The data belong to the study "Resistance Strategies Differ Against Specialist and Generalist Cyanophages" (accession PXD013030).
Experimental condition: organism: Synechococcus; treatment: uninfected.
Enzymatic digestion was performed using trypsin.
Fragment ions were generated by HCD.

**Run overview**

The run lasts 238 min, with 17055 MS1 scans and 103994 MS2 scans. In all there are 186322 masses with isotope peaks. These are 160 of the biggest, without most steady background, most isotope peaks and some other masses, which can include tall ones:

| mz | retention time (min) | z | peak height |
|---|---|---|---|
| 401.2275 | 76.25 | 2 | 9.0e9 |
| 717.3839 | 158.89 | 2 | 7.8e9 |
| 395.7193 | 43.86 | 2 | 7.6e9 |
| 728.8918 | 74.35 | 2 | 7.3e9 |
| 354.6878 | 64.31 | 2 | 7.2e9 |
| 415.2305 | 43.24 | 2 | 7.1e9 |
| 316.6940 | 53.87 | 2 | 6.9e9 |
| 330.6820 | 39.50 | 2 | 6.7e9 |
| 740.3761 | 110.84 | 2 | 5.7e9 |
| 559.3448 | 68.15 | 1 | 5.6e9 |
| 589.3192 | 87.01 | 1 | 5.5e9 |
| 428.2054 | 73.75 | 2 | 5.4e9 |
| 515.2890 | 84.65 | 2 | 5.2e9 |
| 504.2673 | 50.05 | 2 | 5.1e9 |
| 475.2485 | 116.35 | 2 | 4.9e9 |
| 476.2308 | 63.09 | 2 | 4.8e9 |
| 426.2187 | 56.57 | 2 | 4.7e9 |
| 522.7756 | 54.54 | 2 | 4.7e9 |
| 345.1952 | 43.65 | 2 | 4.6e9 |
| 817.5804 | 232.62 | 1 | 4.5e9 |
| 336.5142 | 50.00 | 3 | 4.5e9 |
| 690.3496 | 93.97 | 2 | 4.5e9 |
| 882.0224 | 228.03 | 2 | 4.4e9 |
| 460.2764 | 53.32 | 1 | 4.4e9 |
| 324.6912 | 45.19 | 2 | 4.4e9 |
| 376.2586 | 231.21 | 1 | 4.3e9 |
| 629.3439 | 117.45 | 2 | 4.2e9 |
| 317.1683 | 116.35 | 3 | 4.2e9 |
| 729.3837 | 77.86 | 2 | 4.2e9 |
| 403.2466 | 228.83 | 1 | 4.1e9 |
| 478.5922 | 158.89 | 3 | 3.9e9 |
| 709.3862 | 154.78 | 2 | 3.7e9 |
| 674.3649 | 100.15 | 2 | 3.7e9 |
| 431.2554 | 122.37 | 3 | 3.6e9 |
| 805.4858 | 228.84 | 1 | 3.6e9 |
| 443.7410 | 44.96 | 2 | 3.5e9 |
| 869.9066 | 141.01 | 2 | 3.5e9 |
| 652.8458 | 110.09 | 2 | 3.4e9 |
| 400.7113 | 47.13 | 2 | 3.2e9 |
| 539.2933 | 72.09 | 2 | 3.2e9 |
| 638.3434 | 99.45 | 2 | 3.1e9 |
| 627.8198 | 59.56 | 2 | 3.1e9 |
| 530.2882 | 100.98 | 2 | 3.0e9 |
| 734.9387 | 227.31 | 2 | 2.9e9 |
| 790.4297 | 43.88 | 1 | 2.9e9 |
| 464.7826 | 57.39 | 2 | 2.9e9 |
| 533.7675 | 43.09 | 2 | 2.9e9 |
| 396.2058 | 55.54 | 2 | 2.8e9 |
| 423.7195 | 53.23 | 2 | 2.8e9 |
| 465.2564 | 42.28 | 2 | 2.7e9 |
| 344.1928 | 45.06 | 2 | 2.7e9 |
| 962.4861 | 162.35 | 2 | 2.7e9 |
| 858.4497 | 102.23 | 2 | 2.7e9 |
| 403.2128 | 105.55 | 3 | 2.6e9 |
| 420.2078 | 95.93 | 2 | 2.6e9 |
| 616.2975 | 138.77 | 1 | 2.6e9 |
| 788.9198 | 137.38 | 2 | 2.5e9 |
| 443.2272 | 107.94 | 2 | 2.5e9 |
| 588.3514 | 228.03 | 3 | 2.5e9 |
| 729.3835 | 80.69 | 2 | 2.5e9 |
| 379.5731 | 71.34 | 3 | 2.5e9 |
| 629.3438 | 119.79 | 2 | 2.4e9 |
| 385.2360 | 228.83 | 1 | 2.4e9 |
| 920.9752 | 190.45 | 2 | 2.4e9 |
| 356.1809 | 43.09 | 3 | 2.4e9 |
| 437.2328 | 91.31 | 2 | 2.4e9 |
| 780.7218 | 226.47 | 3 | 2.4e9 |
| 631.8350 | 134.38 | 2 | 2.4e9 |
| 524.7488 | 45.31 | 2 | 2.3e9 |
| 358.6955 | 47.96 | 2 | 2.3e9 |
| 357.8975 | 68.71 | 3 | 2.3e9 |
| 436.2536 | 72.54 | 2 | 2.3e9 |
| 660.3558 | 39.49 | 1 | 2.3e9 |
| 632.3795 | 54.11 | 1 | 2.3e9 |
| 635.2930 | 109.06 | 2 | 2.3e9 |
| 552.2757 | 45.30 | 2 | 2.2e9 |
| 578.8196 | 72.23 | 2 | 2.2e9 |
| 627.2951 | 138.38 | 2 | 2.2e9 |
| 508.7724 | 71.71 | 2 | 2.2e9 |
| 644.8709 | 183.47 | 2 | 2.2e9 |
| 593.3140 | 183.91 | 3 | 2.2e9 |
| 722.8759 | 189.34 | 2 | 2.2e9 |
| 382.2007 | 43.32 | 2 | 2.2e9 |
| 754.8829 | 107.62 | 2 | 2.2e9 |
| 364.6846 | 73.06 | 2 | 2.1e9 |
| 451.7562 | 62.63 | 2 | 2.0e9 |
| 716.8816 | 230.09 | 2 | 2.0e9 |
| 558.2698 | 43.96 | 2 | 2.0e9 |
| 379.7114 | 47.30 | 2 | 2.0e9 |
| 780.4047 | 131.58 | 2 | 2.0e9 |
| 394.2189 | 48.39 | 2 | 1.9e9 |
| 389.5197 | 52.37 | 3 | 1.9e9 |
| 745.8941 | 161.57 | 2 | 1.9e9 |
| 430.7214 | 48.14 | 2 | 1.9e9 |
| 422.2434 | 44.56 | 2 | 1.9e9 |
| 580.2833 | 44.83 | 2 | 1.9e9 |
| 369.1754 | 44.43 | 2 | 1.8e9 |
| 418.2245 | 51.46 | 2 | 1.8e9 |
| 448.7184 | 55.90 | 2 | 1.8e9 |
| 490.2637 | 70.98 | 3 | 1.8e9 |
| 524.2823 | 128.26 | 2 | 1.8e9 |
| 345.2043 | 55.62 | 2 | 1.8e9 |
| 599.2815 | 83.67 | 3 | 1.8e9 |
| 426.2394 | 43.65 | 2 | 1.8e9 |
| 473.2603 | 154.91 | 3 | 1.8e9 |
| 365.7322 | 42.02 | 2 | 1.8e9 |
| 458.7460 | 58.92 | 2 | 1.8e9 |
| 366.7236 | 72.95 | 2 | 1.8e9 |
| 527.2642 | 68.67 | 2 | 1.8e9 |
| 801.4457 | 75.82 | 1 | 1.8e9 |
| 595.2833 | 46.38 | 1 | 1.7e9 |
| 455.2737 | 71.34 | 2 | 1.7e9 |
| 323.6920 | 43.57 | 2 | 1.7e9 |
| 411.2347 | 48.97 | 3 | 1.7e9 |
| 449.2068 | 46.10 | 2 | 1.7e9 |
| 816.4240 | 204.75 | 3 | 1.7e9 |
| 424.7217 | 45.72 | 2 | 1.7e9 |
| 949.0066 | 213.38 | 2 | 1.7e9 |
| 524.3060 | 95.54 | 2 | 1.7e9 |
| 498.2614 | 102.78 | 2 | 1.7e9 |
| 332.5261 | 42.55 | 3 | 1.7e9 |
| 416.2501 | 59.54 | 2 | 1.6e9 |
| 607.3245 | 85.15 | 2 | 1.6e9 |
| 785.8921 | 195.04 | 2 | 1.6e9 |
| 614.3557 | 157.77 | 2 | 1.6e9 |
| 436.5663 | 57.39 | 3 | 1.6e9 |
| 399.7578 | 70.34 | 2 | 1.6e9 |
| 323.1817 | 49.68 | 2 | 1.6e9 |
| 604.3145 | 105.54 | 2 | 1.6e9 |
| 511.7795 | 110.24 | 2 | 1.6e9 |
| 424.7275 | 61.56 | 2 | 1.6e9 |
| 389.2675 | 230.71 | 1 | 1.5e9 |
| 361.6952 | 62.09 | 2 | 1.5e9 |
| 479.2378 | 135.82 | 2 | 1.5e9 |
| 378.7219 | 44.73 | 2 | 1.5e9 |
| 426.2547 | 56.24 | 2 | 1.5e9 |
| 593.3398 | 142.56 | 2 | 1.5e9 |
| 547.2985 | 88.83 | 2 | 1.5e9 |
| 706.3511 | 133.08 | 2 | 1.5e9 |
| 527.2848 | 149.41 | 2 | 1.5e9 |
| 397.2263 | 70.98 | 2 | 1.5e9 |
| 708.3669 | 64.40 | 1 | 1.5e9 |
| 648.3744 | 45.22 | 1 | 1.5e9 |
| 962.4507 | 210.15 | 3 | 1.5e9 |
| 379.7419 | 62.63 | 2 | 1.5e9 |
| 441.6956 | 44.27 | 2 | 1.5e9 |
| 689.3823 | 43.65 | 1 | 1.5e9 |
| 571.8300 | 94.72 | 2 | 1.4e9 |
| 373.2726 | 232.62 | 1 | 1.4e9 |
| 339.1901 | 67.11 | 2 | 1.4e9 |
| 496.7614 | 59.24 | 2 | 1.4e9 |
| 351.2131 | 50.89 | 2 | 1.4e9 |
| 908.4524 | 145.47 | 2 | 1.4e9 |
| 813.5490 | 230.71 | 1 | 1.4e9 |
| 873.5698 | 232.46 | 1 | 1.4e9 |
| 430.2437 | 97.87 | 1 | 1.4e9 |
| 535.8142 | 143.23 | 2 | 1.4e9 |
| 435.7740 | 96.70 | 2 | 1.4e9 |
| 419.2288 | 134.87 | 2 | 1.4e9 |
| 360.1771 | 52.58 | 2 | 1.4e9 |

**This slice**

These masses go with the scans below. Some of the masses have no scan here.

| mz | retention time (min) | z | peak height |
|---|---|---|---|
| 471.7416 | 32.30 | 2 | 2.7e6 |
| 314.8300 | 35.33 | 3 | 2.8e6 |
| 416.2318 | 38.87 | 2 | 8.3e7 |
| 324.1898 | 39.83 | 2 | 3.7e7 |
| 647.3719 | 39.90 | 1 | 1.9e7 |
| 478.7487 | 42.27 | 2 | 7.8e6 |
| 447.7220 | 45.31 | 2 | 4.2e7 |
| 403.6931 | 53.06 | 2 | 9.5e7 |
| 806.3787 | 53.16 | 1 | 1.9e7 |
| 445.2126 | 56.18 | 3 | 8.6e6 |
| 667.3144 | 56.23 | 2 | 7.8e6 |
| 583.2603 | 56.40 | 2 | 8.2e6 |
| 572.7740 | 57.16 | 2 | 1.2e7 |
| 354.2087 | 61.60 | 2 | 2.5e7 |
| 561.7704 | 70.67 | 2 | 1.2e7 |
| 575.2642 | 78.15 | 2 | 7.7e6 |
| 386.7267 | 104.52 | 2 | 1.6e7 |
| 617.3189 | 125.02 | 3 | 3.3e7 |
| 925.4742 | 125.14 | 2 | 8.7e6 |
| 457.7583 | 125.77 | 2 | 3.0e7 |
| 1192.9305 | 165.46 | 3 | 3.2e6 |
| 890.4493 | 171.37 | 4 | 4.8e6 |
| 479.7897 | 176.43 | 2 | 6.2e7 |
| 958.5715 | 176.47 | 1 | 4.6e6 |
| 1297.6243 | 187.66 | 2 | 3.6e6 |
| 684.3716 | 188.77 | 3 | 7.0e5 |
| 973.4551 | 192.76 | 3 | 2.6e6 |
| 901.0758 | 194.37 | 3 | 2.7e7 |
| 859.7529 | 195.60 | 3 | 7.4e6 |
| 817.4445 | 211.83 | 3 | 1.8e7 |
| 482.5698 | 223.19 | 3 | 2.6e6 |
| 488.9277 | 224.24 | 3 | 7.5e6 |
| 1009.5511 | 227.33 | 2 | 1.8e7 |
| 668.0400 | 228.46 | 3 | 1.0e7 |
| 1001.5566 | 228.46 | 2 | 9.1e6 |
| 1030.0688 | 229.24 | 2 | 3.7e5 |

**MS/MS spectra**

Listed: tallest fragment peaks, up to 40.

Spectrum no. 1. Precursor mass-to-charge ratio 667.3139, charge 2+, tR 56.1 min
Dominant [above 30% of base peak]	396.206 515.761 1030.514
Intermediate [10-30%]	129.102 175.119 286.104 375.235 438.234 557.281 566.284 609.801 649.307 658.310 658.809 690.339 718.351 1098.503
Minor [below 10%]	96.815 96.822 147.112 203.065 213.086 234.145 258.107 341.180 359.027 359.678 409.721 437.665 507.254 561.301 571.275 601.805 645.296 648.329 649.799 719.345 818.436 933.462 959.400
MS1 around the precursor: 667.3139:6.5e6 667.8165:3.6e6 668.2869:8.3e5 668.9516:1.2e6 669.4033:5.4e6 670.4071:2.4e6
Call: DSTPDKEADSIR, probability 0.99
Ion assignments: 175.119 is y1 | 375.235 is y3 | 561.301 is y5 | 690.339 is y6 | 818.436 is y7 | 409.721 is y7++ | 933.462 is y8 | 1030.514 is y9 | 515.761 is y9++ | 566.284 is y10++ | 609.801 is y11++ | 203.065 is b2 | 959.400 is b9 | 557.281 is y10-H2O++ | 286.104 is b3-H2O | 658.310 is p-H2O++ | 213.086 is internal-PD | 341.180 is internal-PDK | 658.809 is p-H2O++ 13C

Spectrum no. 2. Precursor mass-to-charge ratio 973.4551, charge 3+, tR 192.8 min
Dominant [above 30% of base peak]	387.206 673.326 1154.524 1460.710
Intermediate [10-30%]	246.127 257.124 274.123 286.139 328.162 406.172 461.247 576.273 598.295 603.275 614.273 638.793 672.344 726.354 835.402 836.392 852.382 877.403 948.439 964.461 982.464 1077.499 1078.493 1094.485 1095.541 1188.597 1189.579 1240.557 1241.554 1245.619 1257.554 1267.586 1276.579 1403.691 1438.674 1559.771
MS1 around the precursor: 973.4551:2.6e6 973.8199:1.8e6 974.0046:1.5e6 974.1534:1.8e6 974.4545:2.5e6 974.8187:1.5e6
Call: unidentified

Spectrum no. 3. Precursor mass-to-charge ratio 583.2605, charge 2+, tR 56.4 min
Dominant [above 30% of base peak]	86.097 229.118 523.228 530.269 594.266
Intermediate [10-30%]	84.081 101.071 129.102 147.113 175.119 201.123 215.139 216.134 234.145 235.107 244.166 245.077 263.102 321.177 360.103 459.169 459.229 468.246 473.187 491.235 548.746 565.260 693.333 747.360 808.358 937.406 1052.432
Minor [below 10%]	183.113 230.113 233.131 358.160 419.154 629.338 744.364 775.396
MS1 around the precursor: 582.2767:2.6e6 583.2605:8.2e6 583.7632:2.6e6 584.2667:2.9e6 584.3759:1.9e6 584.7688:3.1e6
Call: LDEDVAGGM[+15.9949]SR, probability 0.99
Ion assignments: 175.119 is y1 | 523.228 is y5 | 594.266 is y6 | 693.333 is y7 | 808.358 is y8 | 937.406 is y9 | 1052.432 is y10 | 229.118 is b2 | 358.160 is b3 | 473.187 is b4 | 459.229 is y5-CH4SO | 530.269 is y6-CH4SO | 629.338 is y7-CH4SO | 744.364 is y8-CH4SO | 201.123 is a2 | 245.077 is internal-DE | 360.103 is internal-DED | 459.169 is internal-DEDV | 86.097 is Imm-L/I

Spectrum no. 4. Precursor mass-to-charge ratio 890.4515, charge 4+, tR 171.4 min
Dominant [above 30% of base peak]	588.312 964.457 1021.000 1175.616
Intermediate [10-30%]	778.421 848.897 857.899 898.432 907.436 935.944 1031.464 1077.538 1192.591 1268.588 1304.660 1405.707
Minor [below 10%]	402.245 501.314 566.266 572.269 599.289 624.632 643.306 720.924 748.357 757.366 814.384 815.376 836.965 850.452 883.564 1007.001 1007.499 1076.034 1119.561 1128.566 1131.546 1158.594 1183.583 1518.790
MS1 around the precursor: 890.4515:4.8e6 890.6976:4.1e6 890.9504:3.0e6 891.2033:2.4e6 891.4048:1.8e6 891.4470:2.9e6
Call: RAAEYMTHAPNASINSVGGIITEPNSVNYVNLR, probability 0.90
Ion assignments: 402.245 is y3 | 501.314 is y4 | 778.421 is y6 | 1175.616 is y10 | 588.312 is y10++ | 1304.660 is y11 | 1405.707 is y12 | 1518.790 is y13 | 1031.464 is b9 | 757.366 is b14++ | 814.384 is b15++ | 857.899 is b16++ | 572.269 is b16+++ | 907.436 is b17++ | 935.944 is b18++ | 964.457 is b19++ | 643.306 is b19+++ | 1021.000 is b20++ | 1077.538 is b21++ | 1192.591 is b23++ | 1158.594 is y10-NH3 | 748.357 is b14-H2O++ | 848.897 is b16-H2O++ | 898.432 is b17-H2O++ | 1119.561 is b22-NH3++ | 1183.583 is b23-H2O++

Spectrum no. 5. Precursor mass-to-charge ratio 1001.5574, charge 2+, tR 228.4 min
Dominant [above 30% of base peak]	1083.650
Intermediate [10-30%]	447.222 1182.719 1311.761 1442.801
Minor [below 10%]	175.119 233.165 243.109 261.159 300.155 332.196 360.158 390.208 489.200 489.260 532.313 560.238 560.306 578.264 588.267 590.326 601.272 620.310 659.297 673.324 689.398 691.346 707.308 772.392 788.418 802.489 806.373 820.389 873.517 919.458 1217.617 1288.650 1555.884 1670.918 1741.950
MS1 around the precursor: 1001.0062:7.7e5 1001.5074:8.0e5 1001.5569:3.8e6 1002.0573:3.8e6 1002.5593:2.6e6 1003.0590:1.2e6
Call: FLADLMEVPIAIVSLGASR, probability 0.99
Ion assignments: 175.119 is y1 | 390.208 is y4 | 590.326 is y6 | 689.398 is y7 | 873.517 is y9 | 1083.650 is y11 | 1182.719 is y12 | 1311.761 is y13 | 1442.801 is y14 | 1555.884 is y15 | 1670.918 is y16 | 1741.950 is y17 | 261.159 is b2 | 332.196 is b3 | 447.222 is b4 | 560.306 is b5 | 691.346 is b6 | 820.389 is b7 | 919.458 is b8 | 233.165 is a2 | 532.313 is a5 | 300.155 is internal-LAD | 360.158 is internal-DLM | 489.200 is internal-DLME

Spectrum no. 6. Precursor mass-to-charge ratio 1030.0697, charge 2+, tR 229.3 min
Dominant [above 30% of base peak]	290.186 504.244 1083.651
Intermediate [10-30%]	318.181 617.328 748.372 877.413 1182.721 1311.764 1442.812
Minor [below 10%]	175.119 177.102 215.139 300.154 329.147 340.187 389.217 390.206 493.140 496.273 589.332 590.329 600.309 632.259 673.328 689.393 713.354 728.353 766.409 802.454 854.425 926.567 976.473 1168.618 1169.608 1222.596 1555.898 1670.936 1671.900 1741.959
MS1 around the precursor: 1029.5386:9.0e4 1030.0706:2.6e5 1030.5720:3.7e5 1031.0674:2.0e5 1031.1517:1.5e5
Compared with scan 5, this peptide measures about 57.02 Da heavier. The peaks in common include that scan's y7, y11, y12, y13, y14, y15, y16 and y17. Shifted by that mass: scan 5's b2 to 318.181, b3 to 389.217, b4 to 504.244, b5 to 617.328, b6 to 748.372.
Call: [+57.0215]-FLADLMEVPIAIVSLGASR, probability 0.75; or another sequence or form, probability 0.25
Ion assignments: 175.119 is y1 | 390.206 is y4 | 590.329 is y6 | 689.393 is y7 | 1083.651 is y11 | 1182.721 is y12 | 1311.764 is y13 | 1442.812 is y14 | 1555.898 is y15 | 1670.936 is y16 | 1741.959 is y17 | 318.181 is b2 | 389.217 is b3 | 504.244 is b4 | 617.328 is b5 | 748.372 is b6 | 877.413 is b7 | 976.473 is b8 | 1168.618 is b10-H2O | 177.102 is a1 | 290.186 is a2 | 589.332 is a5 | 300.154 is internal-LAD

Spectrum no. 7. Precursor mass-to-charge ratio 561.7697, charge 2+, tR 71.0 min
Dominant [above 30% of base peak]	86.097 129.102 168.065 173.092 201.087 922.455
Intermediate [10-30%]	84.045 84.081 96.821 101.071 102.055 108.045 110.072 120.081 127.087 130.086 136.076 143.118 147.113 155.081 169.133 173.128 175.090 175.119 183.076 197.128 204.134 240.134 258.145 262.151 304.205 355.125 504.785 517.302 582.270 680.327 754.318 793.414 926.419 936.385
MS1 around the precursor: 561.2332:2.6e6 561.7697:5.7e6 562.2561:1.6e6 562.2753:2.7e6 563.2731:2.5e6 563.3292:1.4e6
Call: AEELM[+31.9898]AAVEK, probability 0.90
Ion assignments: 147.113 is y1 | 517.302 is y5 | 680.327 is y6 | 793.414 is y7 | 922.455 is y8 | 201.087 is b2 | 129.102 is y1-H2O | 130.086 is y1-NH3 | 258.145 is y2-H2O | 183.076 is b2-H2O | 173.092 is a2 | 84.045 is Imm-E-H2O | 84.081 is Imm-K-NH3 | 86.097 is Imm-L/I | 102.055 is Imm-E

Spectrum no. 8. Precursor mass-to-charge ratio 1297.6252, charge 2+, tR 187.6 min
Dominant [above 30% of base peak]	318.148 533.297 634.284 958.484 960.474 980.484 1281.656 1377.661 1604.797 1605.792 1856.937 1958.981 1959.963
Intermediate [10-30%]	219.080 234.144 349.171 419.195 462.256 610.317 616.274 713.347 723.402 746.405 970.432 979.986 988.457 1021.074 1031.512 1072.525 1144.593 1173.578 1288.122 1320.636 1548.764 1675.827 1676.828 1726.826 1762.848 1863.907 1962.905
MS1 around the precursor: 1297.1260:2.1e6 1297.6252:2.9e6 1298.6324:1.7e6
Call: M[+15.9949]AVTGGTPWAGGLGFTNPDNVALDSK as its M+2 isotope, probability 0.99
Ion assignments: 234.144 is y2 | 349.171 is y3 | 462.256 is y4 | 533.297 is y5 | 746.405 is y7 | 958.484 is y9 | 1072.525 is y10 | 1173.578 is y11 | 1320.636 is y12 | 1377.661 is y13 | 1604.797 is y16 | 1675.827 is y17 | 1958.981 is y19 | 979.986 is y19++ | 219.080 is b2 | 318.148 is b3 | 419.195 is b4 | 634.284 is b7 | 988.457 is b10 | 616.274 is b7-H2O | 1288.122 is p-NH3++ | 610.317 is internal-PDNVAL | 980.484 is y19++ 13C | 1605.792 is y16 13C | 1676.828 is y17 13C

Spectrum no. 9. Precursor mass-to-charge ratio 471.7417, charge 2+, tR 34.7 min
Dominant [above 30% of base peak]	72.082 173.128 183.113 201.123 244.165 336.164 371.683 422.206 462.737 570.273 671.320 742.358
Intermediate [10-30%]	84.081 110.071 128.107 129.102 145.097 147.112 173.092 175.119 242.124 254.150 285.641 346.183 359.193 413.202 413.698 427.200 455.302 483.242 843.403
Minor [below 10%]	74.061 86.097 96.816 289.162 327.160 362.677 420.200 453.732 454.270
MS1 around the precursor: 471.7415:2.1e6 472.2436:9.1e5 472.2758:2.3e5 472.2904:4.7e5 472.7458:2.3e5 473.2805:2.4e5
Call: VTATSHGNR, probability 0.99
Ion assignments: 175.119 is y1 | 289.162 is y2 | 346.183 is y3 | 483.242 is y4 | 242.124 is y4++ | 570.273 is y5 | 285.641 is y5++ | 671.320 is y6 | 336.164 is y6++ | 742.358 is y7 | 371.683 is y7++ | 843.403 is y8 | 422.206 is y8++ | 201.123 is b2 | 327.160 is y6-H2O++ | 362.677 is y7-H2O++ | 413.202 is y8-H2O++ | 183.113 is b2-H2O | 254.150 is b3-H2O | 173.128 is a2 | 244.165 is a3 | 462.737 is p-H2O++ | 145.097 is internal-TA-CO | 173.092 is internal-TA | 72.082 is Imm-V | 74.061 is Imm-T | 110.071 is Imm-H

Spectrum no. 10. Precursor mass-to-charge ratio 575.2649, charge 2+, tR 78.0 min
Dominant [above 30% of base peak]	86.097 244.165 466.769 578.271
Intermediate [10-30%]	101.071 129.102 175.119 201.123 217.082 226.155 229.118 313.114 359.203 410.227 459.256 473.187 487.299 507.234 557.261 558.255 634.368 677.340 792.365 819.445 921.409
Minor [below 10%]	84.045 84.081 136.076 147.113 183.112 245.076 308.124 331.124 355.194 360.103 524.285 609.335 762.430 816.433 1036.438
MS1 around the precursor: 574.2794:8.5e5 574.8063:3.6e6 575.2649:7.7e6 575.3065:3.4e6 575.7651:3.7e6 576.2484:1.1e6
Compared with scan 3, this peptide measures about 15.99 Da lighter. The peaks in common include that scan's b2, b4 and y1. Moved by the same mass: scan 3's y5 to 507.234, y6 to 578.271, y7 to 677.340, y8 to 792.365, y9 to 921.409.
Call: LDEDVAGGMSR, probability 0.99
Ion assignments: 175.119 is y1 | 507.234 is y5 | 578.271 is y6 | 677.340 is y7 | 792.365 is y8 | 921.409 is y9 | 1036.438 is y10 | 229.118 is b2 | 473.187 is b4 | 201.123 is a2 | 360.103 is internal-DED | 84.045 is Imm-E-H2O | 86.097 is Imm-L/I
Apparently also in the isolation window: TDIGQFKPSR (2+), giving 217.082 is b2 | 359.203 is y3 | 487.299 is y4 | 634.368 is y5 | 762.430 is y6 | 819.445 is y7

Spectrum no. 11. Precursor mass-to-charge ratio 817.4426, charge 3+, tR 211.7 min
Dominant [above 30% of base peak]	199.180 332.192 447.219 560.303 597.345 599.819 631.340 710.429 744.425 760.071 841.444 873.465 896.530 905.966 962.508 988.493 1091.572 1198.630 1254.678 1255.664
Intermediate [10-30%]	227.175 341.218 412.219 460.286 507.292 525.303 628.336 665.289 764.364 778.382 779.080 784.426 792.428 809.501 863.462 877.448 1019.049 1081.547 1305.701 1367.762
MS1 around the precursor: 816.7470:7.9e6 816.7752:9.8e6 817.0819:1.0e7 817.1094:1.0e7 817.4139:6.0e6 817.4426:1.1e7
Call: LGPGSLLENAELGSDVSVLHSVVR as its M+2 isotope, probability 0.99
Ion assignments: 460.286 is y4 | 597.345 is y5 | 710.429 is y6 | 809.501 is y7 | 896.530 is y8 | 1254.678 is y12 | 1367.762 is y13 | 784.426 is y15++ | 841.444 is y16++ | 905.966 is y17++ | 962.508 is y18++ | 1019.049 is y19++ | 760.071 is y22+++ | 779.080 is y23+++ | 412.219 is b5 | 525.303 is b6 | 1081.547 is b11 | 507.292 is b6-H2O | 863.462 is b9-H2O

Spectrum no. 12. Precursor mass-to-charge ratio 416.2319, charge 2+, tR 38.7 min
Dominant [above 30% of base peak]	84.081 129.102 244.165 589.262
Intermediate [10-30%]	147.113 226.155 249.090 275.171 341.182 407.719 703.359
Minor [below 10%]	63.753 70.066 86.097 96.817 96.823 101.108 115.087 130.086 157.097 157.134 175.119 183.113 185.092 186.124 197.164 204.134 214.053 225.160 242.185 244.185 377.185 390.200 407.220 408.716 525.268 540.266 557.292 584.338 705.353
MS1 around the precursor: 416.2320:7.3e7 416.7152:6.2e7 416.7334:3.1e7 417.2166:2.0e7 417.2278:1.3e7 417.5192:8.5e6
Call: KLAEDAGK, probability 0.99
Ion assignments: 147.113 is y1 | 204.134 is y2 | 275.171 is y3 | 390.200 is y4 | 703.359 is y7 | 242.185 is b2 | 557.292 is b5 | 129.102 is y1-H2O | 130.086 is y1-NH3 | 186.124 is y2-H2O | 225.160 is b2-NH3 | 540.266 is b5-NH3 | 101.108 is a1 | 407.220 is p-H2O++ | 407.719 is p-NH3++ | 84.081 is Imm-K-NH3 | 86.097 is Imm-L/I

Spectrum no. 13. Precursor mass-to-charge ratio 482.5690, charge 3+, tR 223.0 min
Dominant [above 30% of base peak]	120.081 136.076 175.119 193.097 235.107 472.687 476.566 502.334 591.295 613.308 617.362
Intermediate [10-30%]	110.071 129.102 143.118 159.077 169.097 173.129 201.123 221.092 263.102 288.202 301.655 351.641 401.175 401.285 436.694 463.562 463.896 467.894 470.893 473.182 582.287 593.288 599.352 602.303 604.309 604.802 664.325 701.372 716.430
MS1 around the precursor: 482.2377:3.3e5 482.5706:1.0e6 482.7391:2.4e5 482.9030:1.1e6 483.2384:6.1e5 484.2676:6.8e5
Call: GYSAEAIVDTILR plus a calcium ion in place of two protons (+37.947 Da), site not determined, probability 0.90
Ion assignments: 175.119 is y1 | 288.202 is y2 | 401.285 is y3 | 502.334 is y4 | 617.362 is y5 | 716.430 is y6 | 613.308 is y11++ | 463.562 is y12+++ | 221.092 is b2 | 599.352 is y5-H2O | 604.309 is y11-H2O++ | 193.097 is a2 | 476.566 is p-H2O+++ | 159.077 is internal-SA | 136.076 is Imm-Y | 463.896 is y12+++ 13C

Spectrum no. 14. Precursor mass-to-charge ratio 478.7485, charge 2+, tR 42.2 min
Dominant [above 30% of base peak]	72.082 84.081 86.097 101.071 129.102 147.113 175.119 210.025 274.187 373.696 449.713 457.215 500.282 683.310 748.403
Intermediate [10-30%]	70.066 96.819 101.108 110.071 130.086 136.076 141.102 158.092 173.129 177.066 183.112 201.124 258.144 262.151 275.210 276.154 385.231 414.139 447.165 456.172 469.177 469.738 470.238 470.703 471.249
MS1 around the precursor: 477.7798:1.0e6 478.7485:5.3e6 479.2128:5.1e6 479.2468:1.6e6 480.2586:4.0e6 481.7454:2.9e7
Call: [+57.0215]-AGRDPEVR, probability 0.35; or another sequence or form, probability 0.65
Ion assignments: 175.119 is y1 | 274.187 is y2 | 500.282 is y4 | 457.215 is b4 | 683.310 is b6 | 101.071 is a1 | 158.092 is a2 | 470.238 is p-NH3++ | 70.066 is Imm-P | 72.082 is Imm-V

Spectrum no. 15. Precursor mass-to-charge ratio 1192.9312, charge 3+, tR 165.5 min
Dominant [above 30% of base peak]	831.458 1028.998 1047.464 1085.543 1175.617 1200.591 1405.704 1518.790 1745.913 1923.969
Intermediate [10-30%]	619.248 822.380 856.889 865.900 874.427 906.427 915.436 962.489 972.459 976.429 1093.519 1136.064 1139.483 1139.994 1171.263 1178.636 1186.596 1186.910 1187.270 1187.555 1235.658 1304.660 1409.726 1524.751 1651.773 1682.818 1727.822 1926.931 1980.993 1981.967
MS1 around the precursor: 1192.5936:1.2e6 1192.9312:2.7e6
Call: RAAEYM[+15.9949]THAPNASINSVGGIITEPNSVNYVNLR as its M+2 isotope, probability 0.85; or another sequence or form, probability 0.15
Ion assignments: 1175.617 is y10 | 1304.660 is y11 | 1405.704 is y12 | 1518.790 is y13 | 1745.913 is y16 | 976.429 is b8 | 1047.464 is b9 | 822.380 is b15++ | 865.900 is b16++ | 915.436 is b17++ | 972.459 is b19++ | 1028.998 is b20++ | 1085.543 is b21++ | 1136.064 is b22++ | 1200.591 is b23++ | 856.889 is b16-H2O++ | 906.427 is b17-H2O++ | 1186.596 is p-NH3+++

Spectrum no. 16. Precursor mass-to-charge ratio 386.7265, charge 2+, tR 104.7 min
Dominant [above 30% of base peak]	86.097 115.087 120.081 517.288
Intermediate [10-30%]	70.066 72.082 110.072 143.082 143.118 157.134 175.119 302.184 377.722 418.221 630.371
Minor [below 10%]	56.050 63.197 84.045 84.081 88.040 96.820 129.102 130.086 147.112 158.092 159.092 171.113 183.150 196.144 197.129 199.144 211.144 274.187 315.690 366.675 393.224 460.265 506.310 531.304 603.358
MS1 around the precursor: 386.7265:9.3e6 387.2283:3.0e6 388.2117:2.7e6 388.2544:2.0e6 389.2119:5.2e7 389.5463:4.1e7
Call: AALGWVR, probability 0.98
Ion assignments: 175.119 is y1 | 274.187 is y2 | 460.265 is y3 | 517.288 is y4 | 630.371 is y5 | 315.690 is y5++ | 143.082 is b2 | 158.092 is y1-NH3 | 115.087 is a2 | 377.722 is p-H2O++ | 143.118 is internal-LG-CO | 171.113 is internal-LG | 72.082 is Imm-V | 86.097 is Imm-L/I | 159.092 is Imm-W

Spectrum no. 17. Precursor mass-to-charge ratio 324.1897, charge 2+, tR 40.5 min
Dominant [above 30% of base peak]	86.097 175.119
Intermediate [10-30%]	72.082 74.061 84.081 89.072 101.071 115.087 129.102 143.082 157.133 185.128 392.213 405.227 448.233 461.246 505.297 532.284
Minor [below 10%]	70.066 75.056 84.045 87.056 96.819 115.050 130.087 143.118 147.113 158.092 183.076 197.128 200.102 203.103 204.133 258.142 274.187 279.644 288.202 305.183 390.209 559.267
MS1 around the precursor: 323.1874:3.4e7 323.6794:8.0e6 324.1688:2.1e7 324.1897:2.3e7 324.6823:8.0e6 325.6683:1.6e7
Call: AAISTGK, probability 0.99
Ion assignments: 147.113 is y1 | 204.133 is y2 | 305.183 is y3 | 392.213 is y4 | 505.297 is y5 | 143.082 is b2 | 129.102 is y1-H2O | 130.087 is y1-NH3 | 115.087 is a2 | 74.061 is Imm-T | 84.081 is Imm-K-NH3 | 86.097 is Imm-L/I

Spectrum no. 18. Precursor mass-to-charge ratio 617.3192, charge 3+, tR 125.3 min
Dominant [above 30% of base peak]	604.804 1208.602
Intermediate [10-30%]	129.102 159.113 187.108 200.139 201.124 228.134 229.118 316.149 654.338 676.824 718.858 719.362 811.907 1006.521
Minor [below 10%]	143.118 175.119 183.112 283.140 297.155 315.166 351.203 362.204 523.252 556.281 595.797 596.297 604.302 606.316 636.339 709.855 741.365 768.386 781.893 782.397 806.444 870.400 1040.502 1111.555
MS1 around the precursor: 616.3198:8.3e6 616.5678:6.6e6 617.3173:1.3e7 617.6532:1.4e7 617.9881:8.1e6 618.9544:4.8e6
Call: GGISVEVPAGLEHNQSQK, probability 0.99
Ion assignments: 362.204 is y3 | 604.302 is y5 | 741.365 is y6 | 870.400 is y7 | 1040.502 is y9 | 1111.555 is y10 | 556.281 is y10++ | 1208.602 is y11 | 604.804 is y11++ | 654.338 is y12++ | 718.858 is y13++ | 768.386 is y14++ | 811.907 is y15++ | 228.134 is b3 | 315.166 is b4 | 129.102 is y1-H2O | 595.797 is y11-H2O++ | 596.297 is y11-NH3++ | 709.855 is y13-H2O++ | 297.155 is b4-H2O | 200.139 is a3 | 159.113 is internal-SV-CO | 183.112 is internal-IS-H2O | 187.108 is internal-SV | 201.124 is internal-IS | 229.118 is internal-VE | 316.149 is internal-SVE | 719.362 is y13++ 13C

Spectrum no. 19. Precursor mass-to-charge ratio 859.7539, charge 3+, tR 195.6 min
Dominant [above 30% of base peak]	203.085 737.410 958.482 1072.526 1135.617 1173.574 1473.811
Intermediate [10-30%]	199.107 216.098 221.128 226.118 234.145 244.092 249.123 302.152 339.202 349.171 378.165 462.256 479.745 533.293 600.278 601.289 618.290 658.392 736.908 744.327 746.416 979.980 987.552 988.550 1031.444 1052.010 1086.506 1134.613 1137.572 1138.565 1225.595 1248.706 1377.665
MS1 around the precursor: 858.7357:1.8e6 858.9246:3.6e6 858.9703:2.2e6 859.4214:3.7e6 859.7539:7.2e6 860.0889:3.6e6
Call: MAVTGGTPWAGGLGFTNPDNVALDSK as its M+1 isotope, probability 0.99
Ion assignments: 234.145 is y2 | 349.171 is y3 | 462.256 is y4 | 533.293 is y5 | 958.482 is y9 | 479.745 is y9++ | 1072.526 is y10 | 1173.574 is y11 | 1377.665 is y13 | 979.980 is y19++ | 203.085 is b2 | 302.152 is b3 | 618.290 is b7 | 1086.506 is b12 | 600.278 is b7-H2O | 199.107 is internal-TP | 216.098 is internal-TN | 221.128 is internal-FT-CO | 249.123 is internal-FT

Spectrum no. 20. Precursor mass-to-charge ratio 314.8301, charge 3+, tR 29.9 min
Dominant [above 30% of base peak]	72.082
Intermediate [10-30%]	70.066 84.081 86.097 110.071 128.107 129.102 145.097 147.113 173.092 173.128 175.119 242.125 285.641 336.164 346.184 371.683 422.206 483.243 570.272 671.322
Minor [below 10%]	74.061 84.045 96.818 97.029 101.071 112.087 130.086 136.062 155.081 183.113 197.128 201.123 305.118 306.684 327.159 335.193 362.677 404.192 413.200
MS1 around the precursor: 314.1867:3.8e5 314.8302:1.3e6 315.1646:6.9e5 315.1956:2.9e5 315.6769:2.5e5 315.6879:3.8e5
The same neutral mass as scan 9, in a different charge state, but 5 min earlier. The peaks in common include scan 9's y4, y4++, y5, y5++, y6, y6++, y7++ and y8++.
Call: VTATSHGNR, probability 0.99
Ion assignments: 175.119 is y1 | 346.184 is y3 | 483.243 is y4 | 242.125 is y4++ | 570.272 is y5 | 285.641 is y5++ | 671.322 is y6 | 336.164 is y6++ | 371.683 is y7++ | 422.206 is y8++ | 201.123 is b2 | 327.159 is y6-H2O++ | 362.677 is y7-H2O++ | 413.200 is y8-H2O++ | 183.113 is b2-H2O | 173.128 is a2 | 145.097 is internal-TA-CO | 155.081 is internal-TA-H2O | 173.092 is internal-TA | 72.082 is Imm-V | 74.061 is Imm-T | 110.071 is Imm-H | 112.087 is Imm-R-NH3

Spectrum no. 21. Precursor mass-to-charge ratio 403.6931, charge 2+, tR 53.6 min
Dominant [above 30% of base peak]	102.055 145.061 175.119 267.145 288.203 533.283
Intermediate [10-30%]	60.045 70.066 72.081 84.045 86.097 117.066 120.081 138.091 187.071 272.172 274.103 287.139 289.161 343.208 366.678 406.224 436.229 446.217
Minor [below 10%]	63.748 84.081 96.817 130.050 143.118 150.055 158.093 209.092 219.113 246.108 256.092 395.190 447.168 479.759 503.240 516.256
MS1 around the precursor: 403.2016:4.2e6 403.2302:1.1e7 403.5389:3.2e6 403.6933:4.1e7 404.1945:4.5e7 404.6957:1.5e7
Call: SGEPFNR, probability 0.99
Ion assignments: 175.119 is y1 | 289.161 is y2 | 436.229 is y3 | 533.283 is y4 | 267.145 is y4++ | 145.061 is b2 | 274.103 is b3 | 158.093 is y1-NH3 | 516.256 is y4-NH3 | 256.092 is b3-H2O | 60.045 is a1 | 117.066 is a2 | 246.108 is a3 | 187.071 is internal-GE | 70.066 is Imm-P | 84.045 is Imm-E-H2O | 102.055 is Imm-E | 120.081 is Imm-F

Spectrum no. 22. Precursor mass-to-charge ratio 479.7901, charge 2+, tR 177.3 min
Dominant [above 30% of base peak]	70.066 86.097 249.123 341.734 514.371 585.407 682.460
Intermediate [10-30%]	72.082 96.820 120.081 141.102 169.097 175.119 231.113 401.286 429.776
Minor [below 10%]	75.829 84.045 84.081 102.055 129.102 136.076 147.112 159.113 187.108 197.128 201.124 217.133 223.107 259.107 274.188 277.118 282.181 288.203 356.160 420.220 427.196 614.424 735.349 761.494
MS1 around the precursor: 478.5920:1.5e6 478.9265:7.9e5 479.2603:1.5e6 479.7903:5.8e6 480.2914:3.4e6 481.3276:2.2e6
Call: EFPALLLR, probability 0.99
Ion assignments: 175.119 is y1 | 288.203 is y2 | 401.286 is y3 | 514.371 is y4 | 585.407 is y5 | 682.460 is y6 | 341.734 is y6++ | 277.118 is b2 | 259.107 is b2-H2O | 356.160 is b3-H2O | 427.196 is b4-H2O | 102.055 is a1 | 249.123 is a2 | 141.102 is internal-PA-CO | 169.097 is internal-PA | 282.181 is internal-PAL | 70.066 is Imm-P | 84.045 is Imm-E-H2O | 86.097 is Imm-L/I | 120.081 is Imm-F

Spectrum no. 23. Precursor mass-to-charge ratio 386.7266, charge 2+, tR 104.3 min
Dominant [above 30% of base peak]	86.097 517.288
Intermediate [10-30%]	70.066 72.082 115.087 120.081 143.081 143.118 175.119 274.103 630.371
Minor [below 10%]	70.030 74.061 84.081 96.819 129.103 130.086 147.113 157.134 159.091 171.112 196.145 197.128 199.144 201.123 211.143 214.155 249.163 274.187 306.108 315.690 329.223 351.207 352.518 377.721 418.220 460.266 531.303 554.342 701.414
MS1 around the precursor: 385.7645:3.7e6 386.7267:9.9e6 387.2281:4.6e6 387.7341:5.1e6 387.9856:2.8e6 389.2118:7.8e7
Same precursor as scan 16 and at about the same time. Shared peaks include that scan's b2, y1, y2, y3, y4, y5 and y5++.
Call: AALGWVR, probability 0.99
Ion assignments: 175.119 is y1 | 274.187 is y2 | 460.266 is y3 | 517.288 is y4 | 630.371 is y5 | 315.690 is y5++ | 701.414 is y6 | 351.207 is y6++ | 143.081 is b2 | 115.087 is a2 | 377.721 is p-H2O++ | 143.118 is internal-LG-CO | 171.112 is internal-LG | 72.082 is Imm-V | 86.097 is Imm-L/I | 159.091 is Imm-W

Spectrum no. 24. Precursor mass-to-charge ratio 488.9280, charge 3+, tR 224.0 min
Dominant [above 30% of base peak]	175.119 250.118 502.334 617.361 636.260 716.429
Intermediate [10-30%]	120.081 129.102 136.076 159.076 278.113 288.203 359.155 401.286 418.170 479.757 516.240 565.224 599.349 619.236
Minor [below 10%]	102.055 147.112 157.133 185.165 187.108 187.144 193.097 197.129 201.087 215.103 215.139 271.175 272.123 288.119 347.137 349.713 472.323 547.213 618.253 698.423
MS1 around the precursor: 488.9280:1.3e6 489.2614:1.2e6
Against scan 13, the neutral mass is about 19.08 Da heavier. Recurring here: that scan's y1, y2, y3, y4, y5 and y6.
Call: [+57.0215]-GYSAEAIVDTILR, probability 0.70; or another sequence or form, probability 0.30
Ion assignments: 175.119 is y1 | 288.203 is y2 | 401.286 is y3 | 502.334 is y4 | 617.361 is y5 | 716.429 is y6 | 278.113 is b2 | 565.224 is b5 | 636.260 is b6 | 271.175 is y2-NH3 | 599.349 is y5-H2O | 698.423 is y6-H2O | 349.713 is y6-H2O++ | 347.137 is b3-H2O | 418.170 is b4-H2O | 547.213 is b5-H2O | 618.253 is b6-H2O | 250.118 is a2 | 159.076 is internal-SA | 187.108 is internal-VD-CO | 187.144 is internal-TI-CO | 197.129 is internal-TI-H2O | 201.087 is internal-AE | 215.103 is internal-VD | 215.139 is internal-TI | 272.123 is internal-AEA | 288.119 is internal-SAE | 359.155 is internal-SAEA | 102.055 is Imm-E | 136.076 is Imm-Y

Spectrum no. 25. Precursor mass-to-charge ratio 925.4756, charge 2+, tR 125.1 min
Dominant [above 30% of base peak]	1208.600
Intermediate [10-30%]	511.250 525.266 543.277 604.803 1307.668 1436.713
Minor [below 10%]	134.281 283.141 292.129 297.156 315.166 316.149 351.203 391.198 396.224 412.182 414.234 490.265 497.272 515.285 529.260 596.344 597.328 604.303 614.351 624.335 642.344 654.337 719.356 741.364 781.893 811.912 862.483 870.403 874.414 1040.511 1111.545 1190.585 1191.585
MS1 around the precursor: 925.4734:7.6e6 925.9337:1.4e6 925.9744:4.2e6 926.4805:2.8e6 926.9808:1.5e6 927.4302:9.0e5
The same neutral mass as scan 18, at another charge and at about the same time. The peaks in common include scan 18's y6, y7, y9, y10, y11, y11++, y12++ and y15++.
Call: GGISVEVPAGLEHNQSQK, probability 0.99
Ion assignments: 490.265 is y4 | 604.303 is y5 | 741.364 is y6 | 870.403 is y7 | 1040.511 is y9 | 1111.545 is y10 | 1208.600 is y11 | 604.803 is y11++ | 1307.668 is y12 | 654.337 is y12++ | 1436.713 is y13 | 811.912 is y15++ | 315.166 is b4 | 414.234 is b5 | 543.277 is b6 | 642.344 is b7 | 1190.585 is y11-H2O | 297.156 is b4-H2O | 396.224 is b5-H2O | 525.266 is b6-H2O | 624.335 is b7-H2O | 515.285 is a6 | 614.351 is a7 | 316.149 is internal-SVE

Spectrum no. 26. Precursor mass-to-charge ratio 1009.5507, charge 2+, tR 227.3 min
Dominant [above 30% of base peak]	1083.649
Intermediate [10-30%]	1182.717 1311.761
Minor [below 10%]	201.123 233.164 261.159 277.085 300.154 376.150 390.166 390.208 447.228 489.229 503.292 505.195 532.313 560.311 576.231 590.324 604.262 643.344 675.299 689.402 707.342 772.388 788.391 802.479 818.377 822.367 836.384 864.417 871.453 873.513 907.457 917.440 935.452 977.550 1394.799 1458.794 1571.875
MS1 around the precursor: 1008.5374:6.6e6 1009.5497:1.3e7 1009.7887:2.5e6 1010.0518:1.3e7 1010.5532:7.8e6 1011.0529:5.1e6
Compared with scan 5, this peptide measures about 15.99 Da heavier. Recurring here: scan 5's b2, b5, y4, y6, y9, y11, y12 and y13. Moved by the same mass: that scan's b6 to 707.342, b7 to 836.384, b8 to 935.452, y14 to 1458.794, y15 to 1571.875.
Call: FLADLM[+15.9949]EVPIAIVSLGASR, probability 0.99
Ion assignments: 390.208 is y4 | 503.292 is y5 | 590.324 is y6 | 802.479 is y8 | 873.513 is y9 | 1083.649 is y11 | 1182.717 is y12 | 1311.761 is y13 | 1458.794 is y14 | 1571.875 is y15 | 261.159 is b2 | 560.311 is b5 | 707.342 is b6 | 836.384 is b7 | 935.452 is b8 | 1394.799 is y14-CH4SO | 643.344 is b6-CH4SO | 772.388 is b7-CH4SO | 818.377 is b7-H2O | 871.453 is b8-CH4SO | 917.440 is b8-H2O | 233.164 is a2 | 532.313 is a5 | 907.457 is a8 | 977.550 is p-CH4SO++ | 201.123 is internal-SL | 277.085 is internal-M[+15.9949]E | 300.154 is internal-LAD | 376.150 is internal-DLM[+15.9949] | 390.166 is internal-LM[+15.9949]E | 505.195 is internal-DLM[+15.9949]E

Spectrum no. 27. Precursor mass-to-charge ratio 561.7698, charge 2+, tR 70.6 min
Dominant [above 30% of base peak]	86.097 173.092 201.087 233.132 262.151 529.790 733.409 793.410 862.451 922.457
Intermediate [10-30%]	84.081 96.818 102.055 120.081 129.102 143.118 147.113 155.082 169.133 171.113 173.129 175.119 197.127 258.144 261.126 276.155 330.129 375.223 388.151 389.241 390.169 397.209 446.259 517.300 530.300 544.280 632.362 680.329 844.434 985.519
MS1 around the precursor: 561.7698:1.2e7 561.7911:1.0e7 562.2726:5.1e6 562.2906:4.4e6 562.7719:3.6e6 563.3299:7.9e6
The same precursor as scan 7 and at about the same time. Recurring here: that scan's b2, y1, y5, y6, y7 and y8.
Call: AEELM[+31.9898]AAVEK, probability 0.90
Ion assignments: 147.113 is y1 | 276.155 is y2 | 375.223 is y3 | 446.259 is y4 | 517.300 is y5 | 680.329 is y6 | 793.410 is y7 | 397.209 is y7++ | 922.457 is y8 | 201.087 is b2 | 330.129 is b3 | 129.102 is y1-H2O | 258.144 is y2-H2O | 173.092 is a2 | 143.118 is internal-AV-CO | 171.113 is internal-AV | 84.081 is Imm-K-NH3 | 86.097 is Imm-L/I | 102.055 is Imm-E

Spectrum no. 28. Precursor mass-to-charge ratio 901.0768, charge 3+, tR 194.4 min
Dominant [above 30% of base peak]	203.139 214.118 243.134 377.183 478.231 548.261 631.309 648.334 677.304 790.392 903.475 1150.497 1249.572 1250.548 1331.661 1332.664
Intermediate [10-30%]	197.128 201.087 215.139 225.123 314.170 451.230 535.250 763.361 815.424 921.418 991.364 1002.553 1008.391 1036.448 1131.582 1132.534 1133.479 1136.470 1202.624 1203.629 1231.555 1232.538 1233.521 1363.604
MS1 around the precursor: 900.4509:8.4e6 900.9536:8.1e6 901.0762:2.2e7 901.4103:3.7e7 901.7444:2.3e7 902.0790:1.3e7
Call: no confident match

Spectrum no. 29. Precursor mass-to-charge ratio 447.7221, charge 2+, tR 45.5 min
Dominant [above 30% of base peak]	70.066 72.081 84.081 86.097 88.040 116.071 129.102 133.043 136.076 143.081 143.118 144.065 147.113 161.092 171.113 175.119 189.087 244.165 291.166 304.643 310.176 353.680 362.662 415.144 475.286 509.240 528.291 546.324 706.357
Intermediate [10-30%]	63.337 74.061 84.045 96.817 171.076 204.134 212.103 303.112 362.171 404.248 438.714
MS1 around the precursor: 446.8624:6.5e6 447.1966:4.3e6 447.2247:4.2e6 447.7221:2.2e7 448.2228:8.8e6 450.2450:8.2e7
Call: STC[+57.0215]AAISGK, probability 0.99
Ion assignments: 147.113 is y1 | 204.134 is y2 | 291.166 is y3 | 404.248 is y4 | 475.286 is y5 | 546.324 is y6 | 706.357 is y7 | 353.680 is y7++ | 189.087 is b2 | 129.102 is y1-H2O | 171.076 is b2-H2O | 161.092 is a2 | 438.714 is p-H2O++ | 303.112 is internal-C[+57.0215]AA | 74.061 is Imm-T | 84.081 is Imm-K-NH3 | 86.097 is Imm-L/I | 133.043 is Imm-C(cam)

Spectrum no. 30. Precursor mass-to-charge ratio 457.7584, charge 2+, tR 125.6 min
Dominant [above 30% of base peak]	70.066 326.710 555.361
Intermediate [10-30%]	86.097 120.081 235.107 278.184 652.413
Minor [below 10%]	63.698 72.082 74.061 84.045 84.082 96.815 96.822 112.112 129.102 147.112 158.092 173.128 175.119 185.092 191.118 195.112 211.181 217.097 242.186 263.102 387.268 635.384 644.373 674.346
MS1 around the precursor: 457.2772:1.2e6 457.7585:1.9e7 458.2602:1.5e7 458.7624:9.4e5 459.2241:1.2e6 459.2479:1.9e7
Call: FDPPAVLR, probability 0.95
Ion assignments: 175.119 is y1 | 387.268 is y3 | 555.361 is y5 | 278.184 is y5++ | 652.413 is y6 | 326.710 is y6++ | 263.102 is b2 | 158.092 is y1-NH3 | 635.384 is y6-NH3 | 235.107 is a2 | 195.112 is internal-PP | 70.066 is Imm-P | 72.082 is Imm-V | 86.097 is Imm-L/I | 120.081 is Imm-F

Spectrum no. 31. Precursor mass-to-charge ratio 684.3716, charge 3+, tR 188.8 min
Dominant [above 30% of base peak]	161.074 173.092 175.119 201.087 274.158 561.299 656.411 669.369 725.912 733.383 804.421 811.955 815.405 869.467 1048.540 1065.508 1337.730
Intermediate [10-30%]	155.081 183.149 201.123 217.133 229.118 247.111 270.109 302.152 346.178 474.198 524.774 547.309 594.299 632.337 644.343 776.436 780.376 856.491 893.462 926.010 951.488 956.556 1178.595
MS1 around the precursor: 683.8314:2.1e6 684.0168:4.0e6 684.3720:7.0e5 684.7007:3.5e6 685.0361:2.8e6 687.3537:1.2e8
Call: AEIDATLPFHQQVLELAR, probability 0.99
Ion assignments: 175.119 is y1 | 956.556 is y8 | 547.309 is y9++ | 1337.730 is y11 | 669.369 is y11++ | 725.912 is y12++ | 776.436 is y13++ | 811.955 is y14++ | 869.467 is y15++ | 926.010 is y16++ | 201.087 is b2 | 173.092 is a2

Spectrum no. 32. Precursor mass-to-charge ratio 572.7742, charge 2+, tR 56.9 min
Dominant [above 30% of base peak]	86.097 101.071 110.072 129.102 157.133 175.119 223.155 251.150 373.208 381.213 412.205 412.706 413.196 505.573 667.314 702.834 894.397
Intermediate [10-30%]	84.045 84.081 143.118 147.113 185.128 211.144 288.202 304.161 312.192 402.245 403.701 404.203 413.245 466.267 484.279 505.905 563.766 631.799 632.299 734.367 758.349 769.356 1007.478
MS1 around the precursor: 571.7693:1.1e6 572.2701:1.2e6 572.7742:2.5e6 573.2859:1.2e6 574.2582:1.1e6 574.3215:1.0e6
Call: HLC[+57.0215]SLTEER, probability 0.99
Ion assignments: 175.119 is y1 | 304.161 is y2 | 734.367 is y6 | 894.397 is y7 | 1007.478 is y8 | 251.150 is b2 | 223.155 is a2 | 563.766 is p-H2O++ | 84.045 is Imm-E-H2O | 86.097 is Imm-L/I | 110.072 is Imm-H

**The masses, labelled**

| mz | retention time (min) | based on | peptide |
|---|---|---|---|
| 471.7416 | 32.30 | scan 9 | VTATSHGNR |
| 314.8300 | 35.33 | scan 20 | VTATSHGNR |
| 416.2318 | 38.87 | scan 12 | KLAEDAGK |
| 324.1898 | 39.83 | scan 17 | AAISTGK |
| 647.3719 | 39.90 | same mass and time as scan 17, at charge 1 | AAISTGK |
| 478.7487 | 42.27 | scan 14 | [+57.0215]-AGRDPEVR (only a guess) |
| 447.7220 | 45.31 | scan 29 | STC[+57.0215]AAISGK |
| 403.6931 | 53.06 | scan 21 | SGEPFNR |
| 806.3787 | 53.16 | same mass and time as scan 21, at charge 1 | SGEPFNR |
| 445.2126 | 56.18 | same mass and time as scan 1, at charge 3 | DSTPDKEADSIR |
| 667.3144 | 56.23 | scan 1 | DSTPDKEADSIR |
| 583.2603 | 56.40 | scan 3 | LDEDVAGGM[+15.9949]SR |
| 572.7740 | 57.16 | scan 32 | HLC[+57.0215]SLTEER |
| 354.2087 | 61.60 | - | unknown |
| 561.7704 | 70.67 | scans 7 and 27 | AEELM[+31.9898]AAVEK |
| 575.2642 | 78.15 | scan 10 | LDEDVAGGMSR |
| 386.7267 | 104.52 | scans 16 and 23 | AALGWVR |
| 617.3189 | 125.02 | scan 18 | GGISVEVPAGLEHNQSQK |
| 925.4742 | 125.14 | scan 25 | GGISVEVPAGLEHNQSQK |
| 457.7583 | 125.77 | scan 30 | FDPPAVLR |
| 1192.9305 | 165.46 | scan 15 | RAAEYM[+15.9949]THAPNASINSVGGIITEPNSVNYVNLR as its M+2 isotope |
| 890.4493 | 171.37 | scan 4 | RAAEYMTHAPNASINSVGGIITEPNSVNYVNLR |
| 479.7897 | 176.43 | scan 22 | EFPALLLR |
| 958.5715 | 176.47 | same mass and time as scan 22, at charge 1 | EFPALLLR |
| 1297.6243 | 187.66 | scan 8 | M[+15.9949]AVTGGTPWAGGLGFTNPDNVALDSK as its M+2 isotope |
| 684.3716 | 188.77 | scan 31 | AEIDATLPFHQQVLELAR |
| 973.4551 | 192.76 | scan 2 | unknown |
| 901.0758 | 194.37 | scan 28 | unknown |
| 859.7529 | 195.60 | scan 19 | MAVTGGTPWAGGLGFTNPDNVALDSK as its M+1 isotope |
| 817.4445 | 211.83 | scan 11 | LGPGSLLENAELGSDVSVLHSVVR as its M+2 isotope |
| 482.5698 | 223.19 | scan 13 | GYSAEAIVDTILR + a calcium ion in place of two protons (+37.947 Da) (site open) |
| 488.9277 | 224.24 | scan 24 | [+57.0215]-GYSAEAIVDTILR (uncertain) |
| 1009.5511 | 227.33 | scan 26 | FLADLM[+15.9949]EVPIAIVSLGASR |
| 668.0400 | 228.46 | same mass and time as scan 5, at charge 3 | FLADLMEVPIAIVSLGASR |
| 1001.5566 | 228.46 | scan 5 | FLADLMEVPIAIVSLGASR |
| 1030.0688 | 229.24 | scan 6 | [+57.0215]-FLADLMEVPIAIVSLGASR (uncertain) |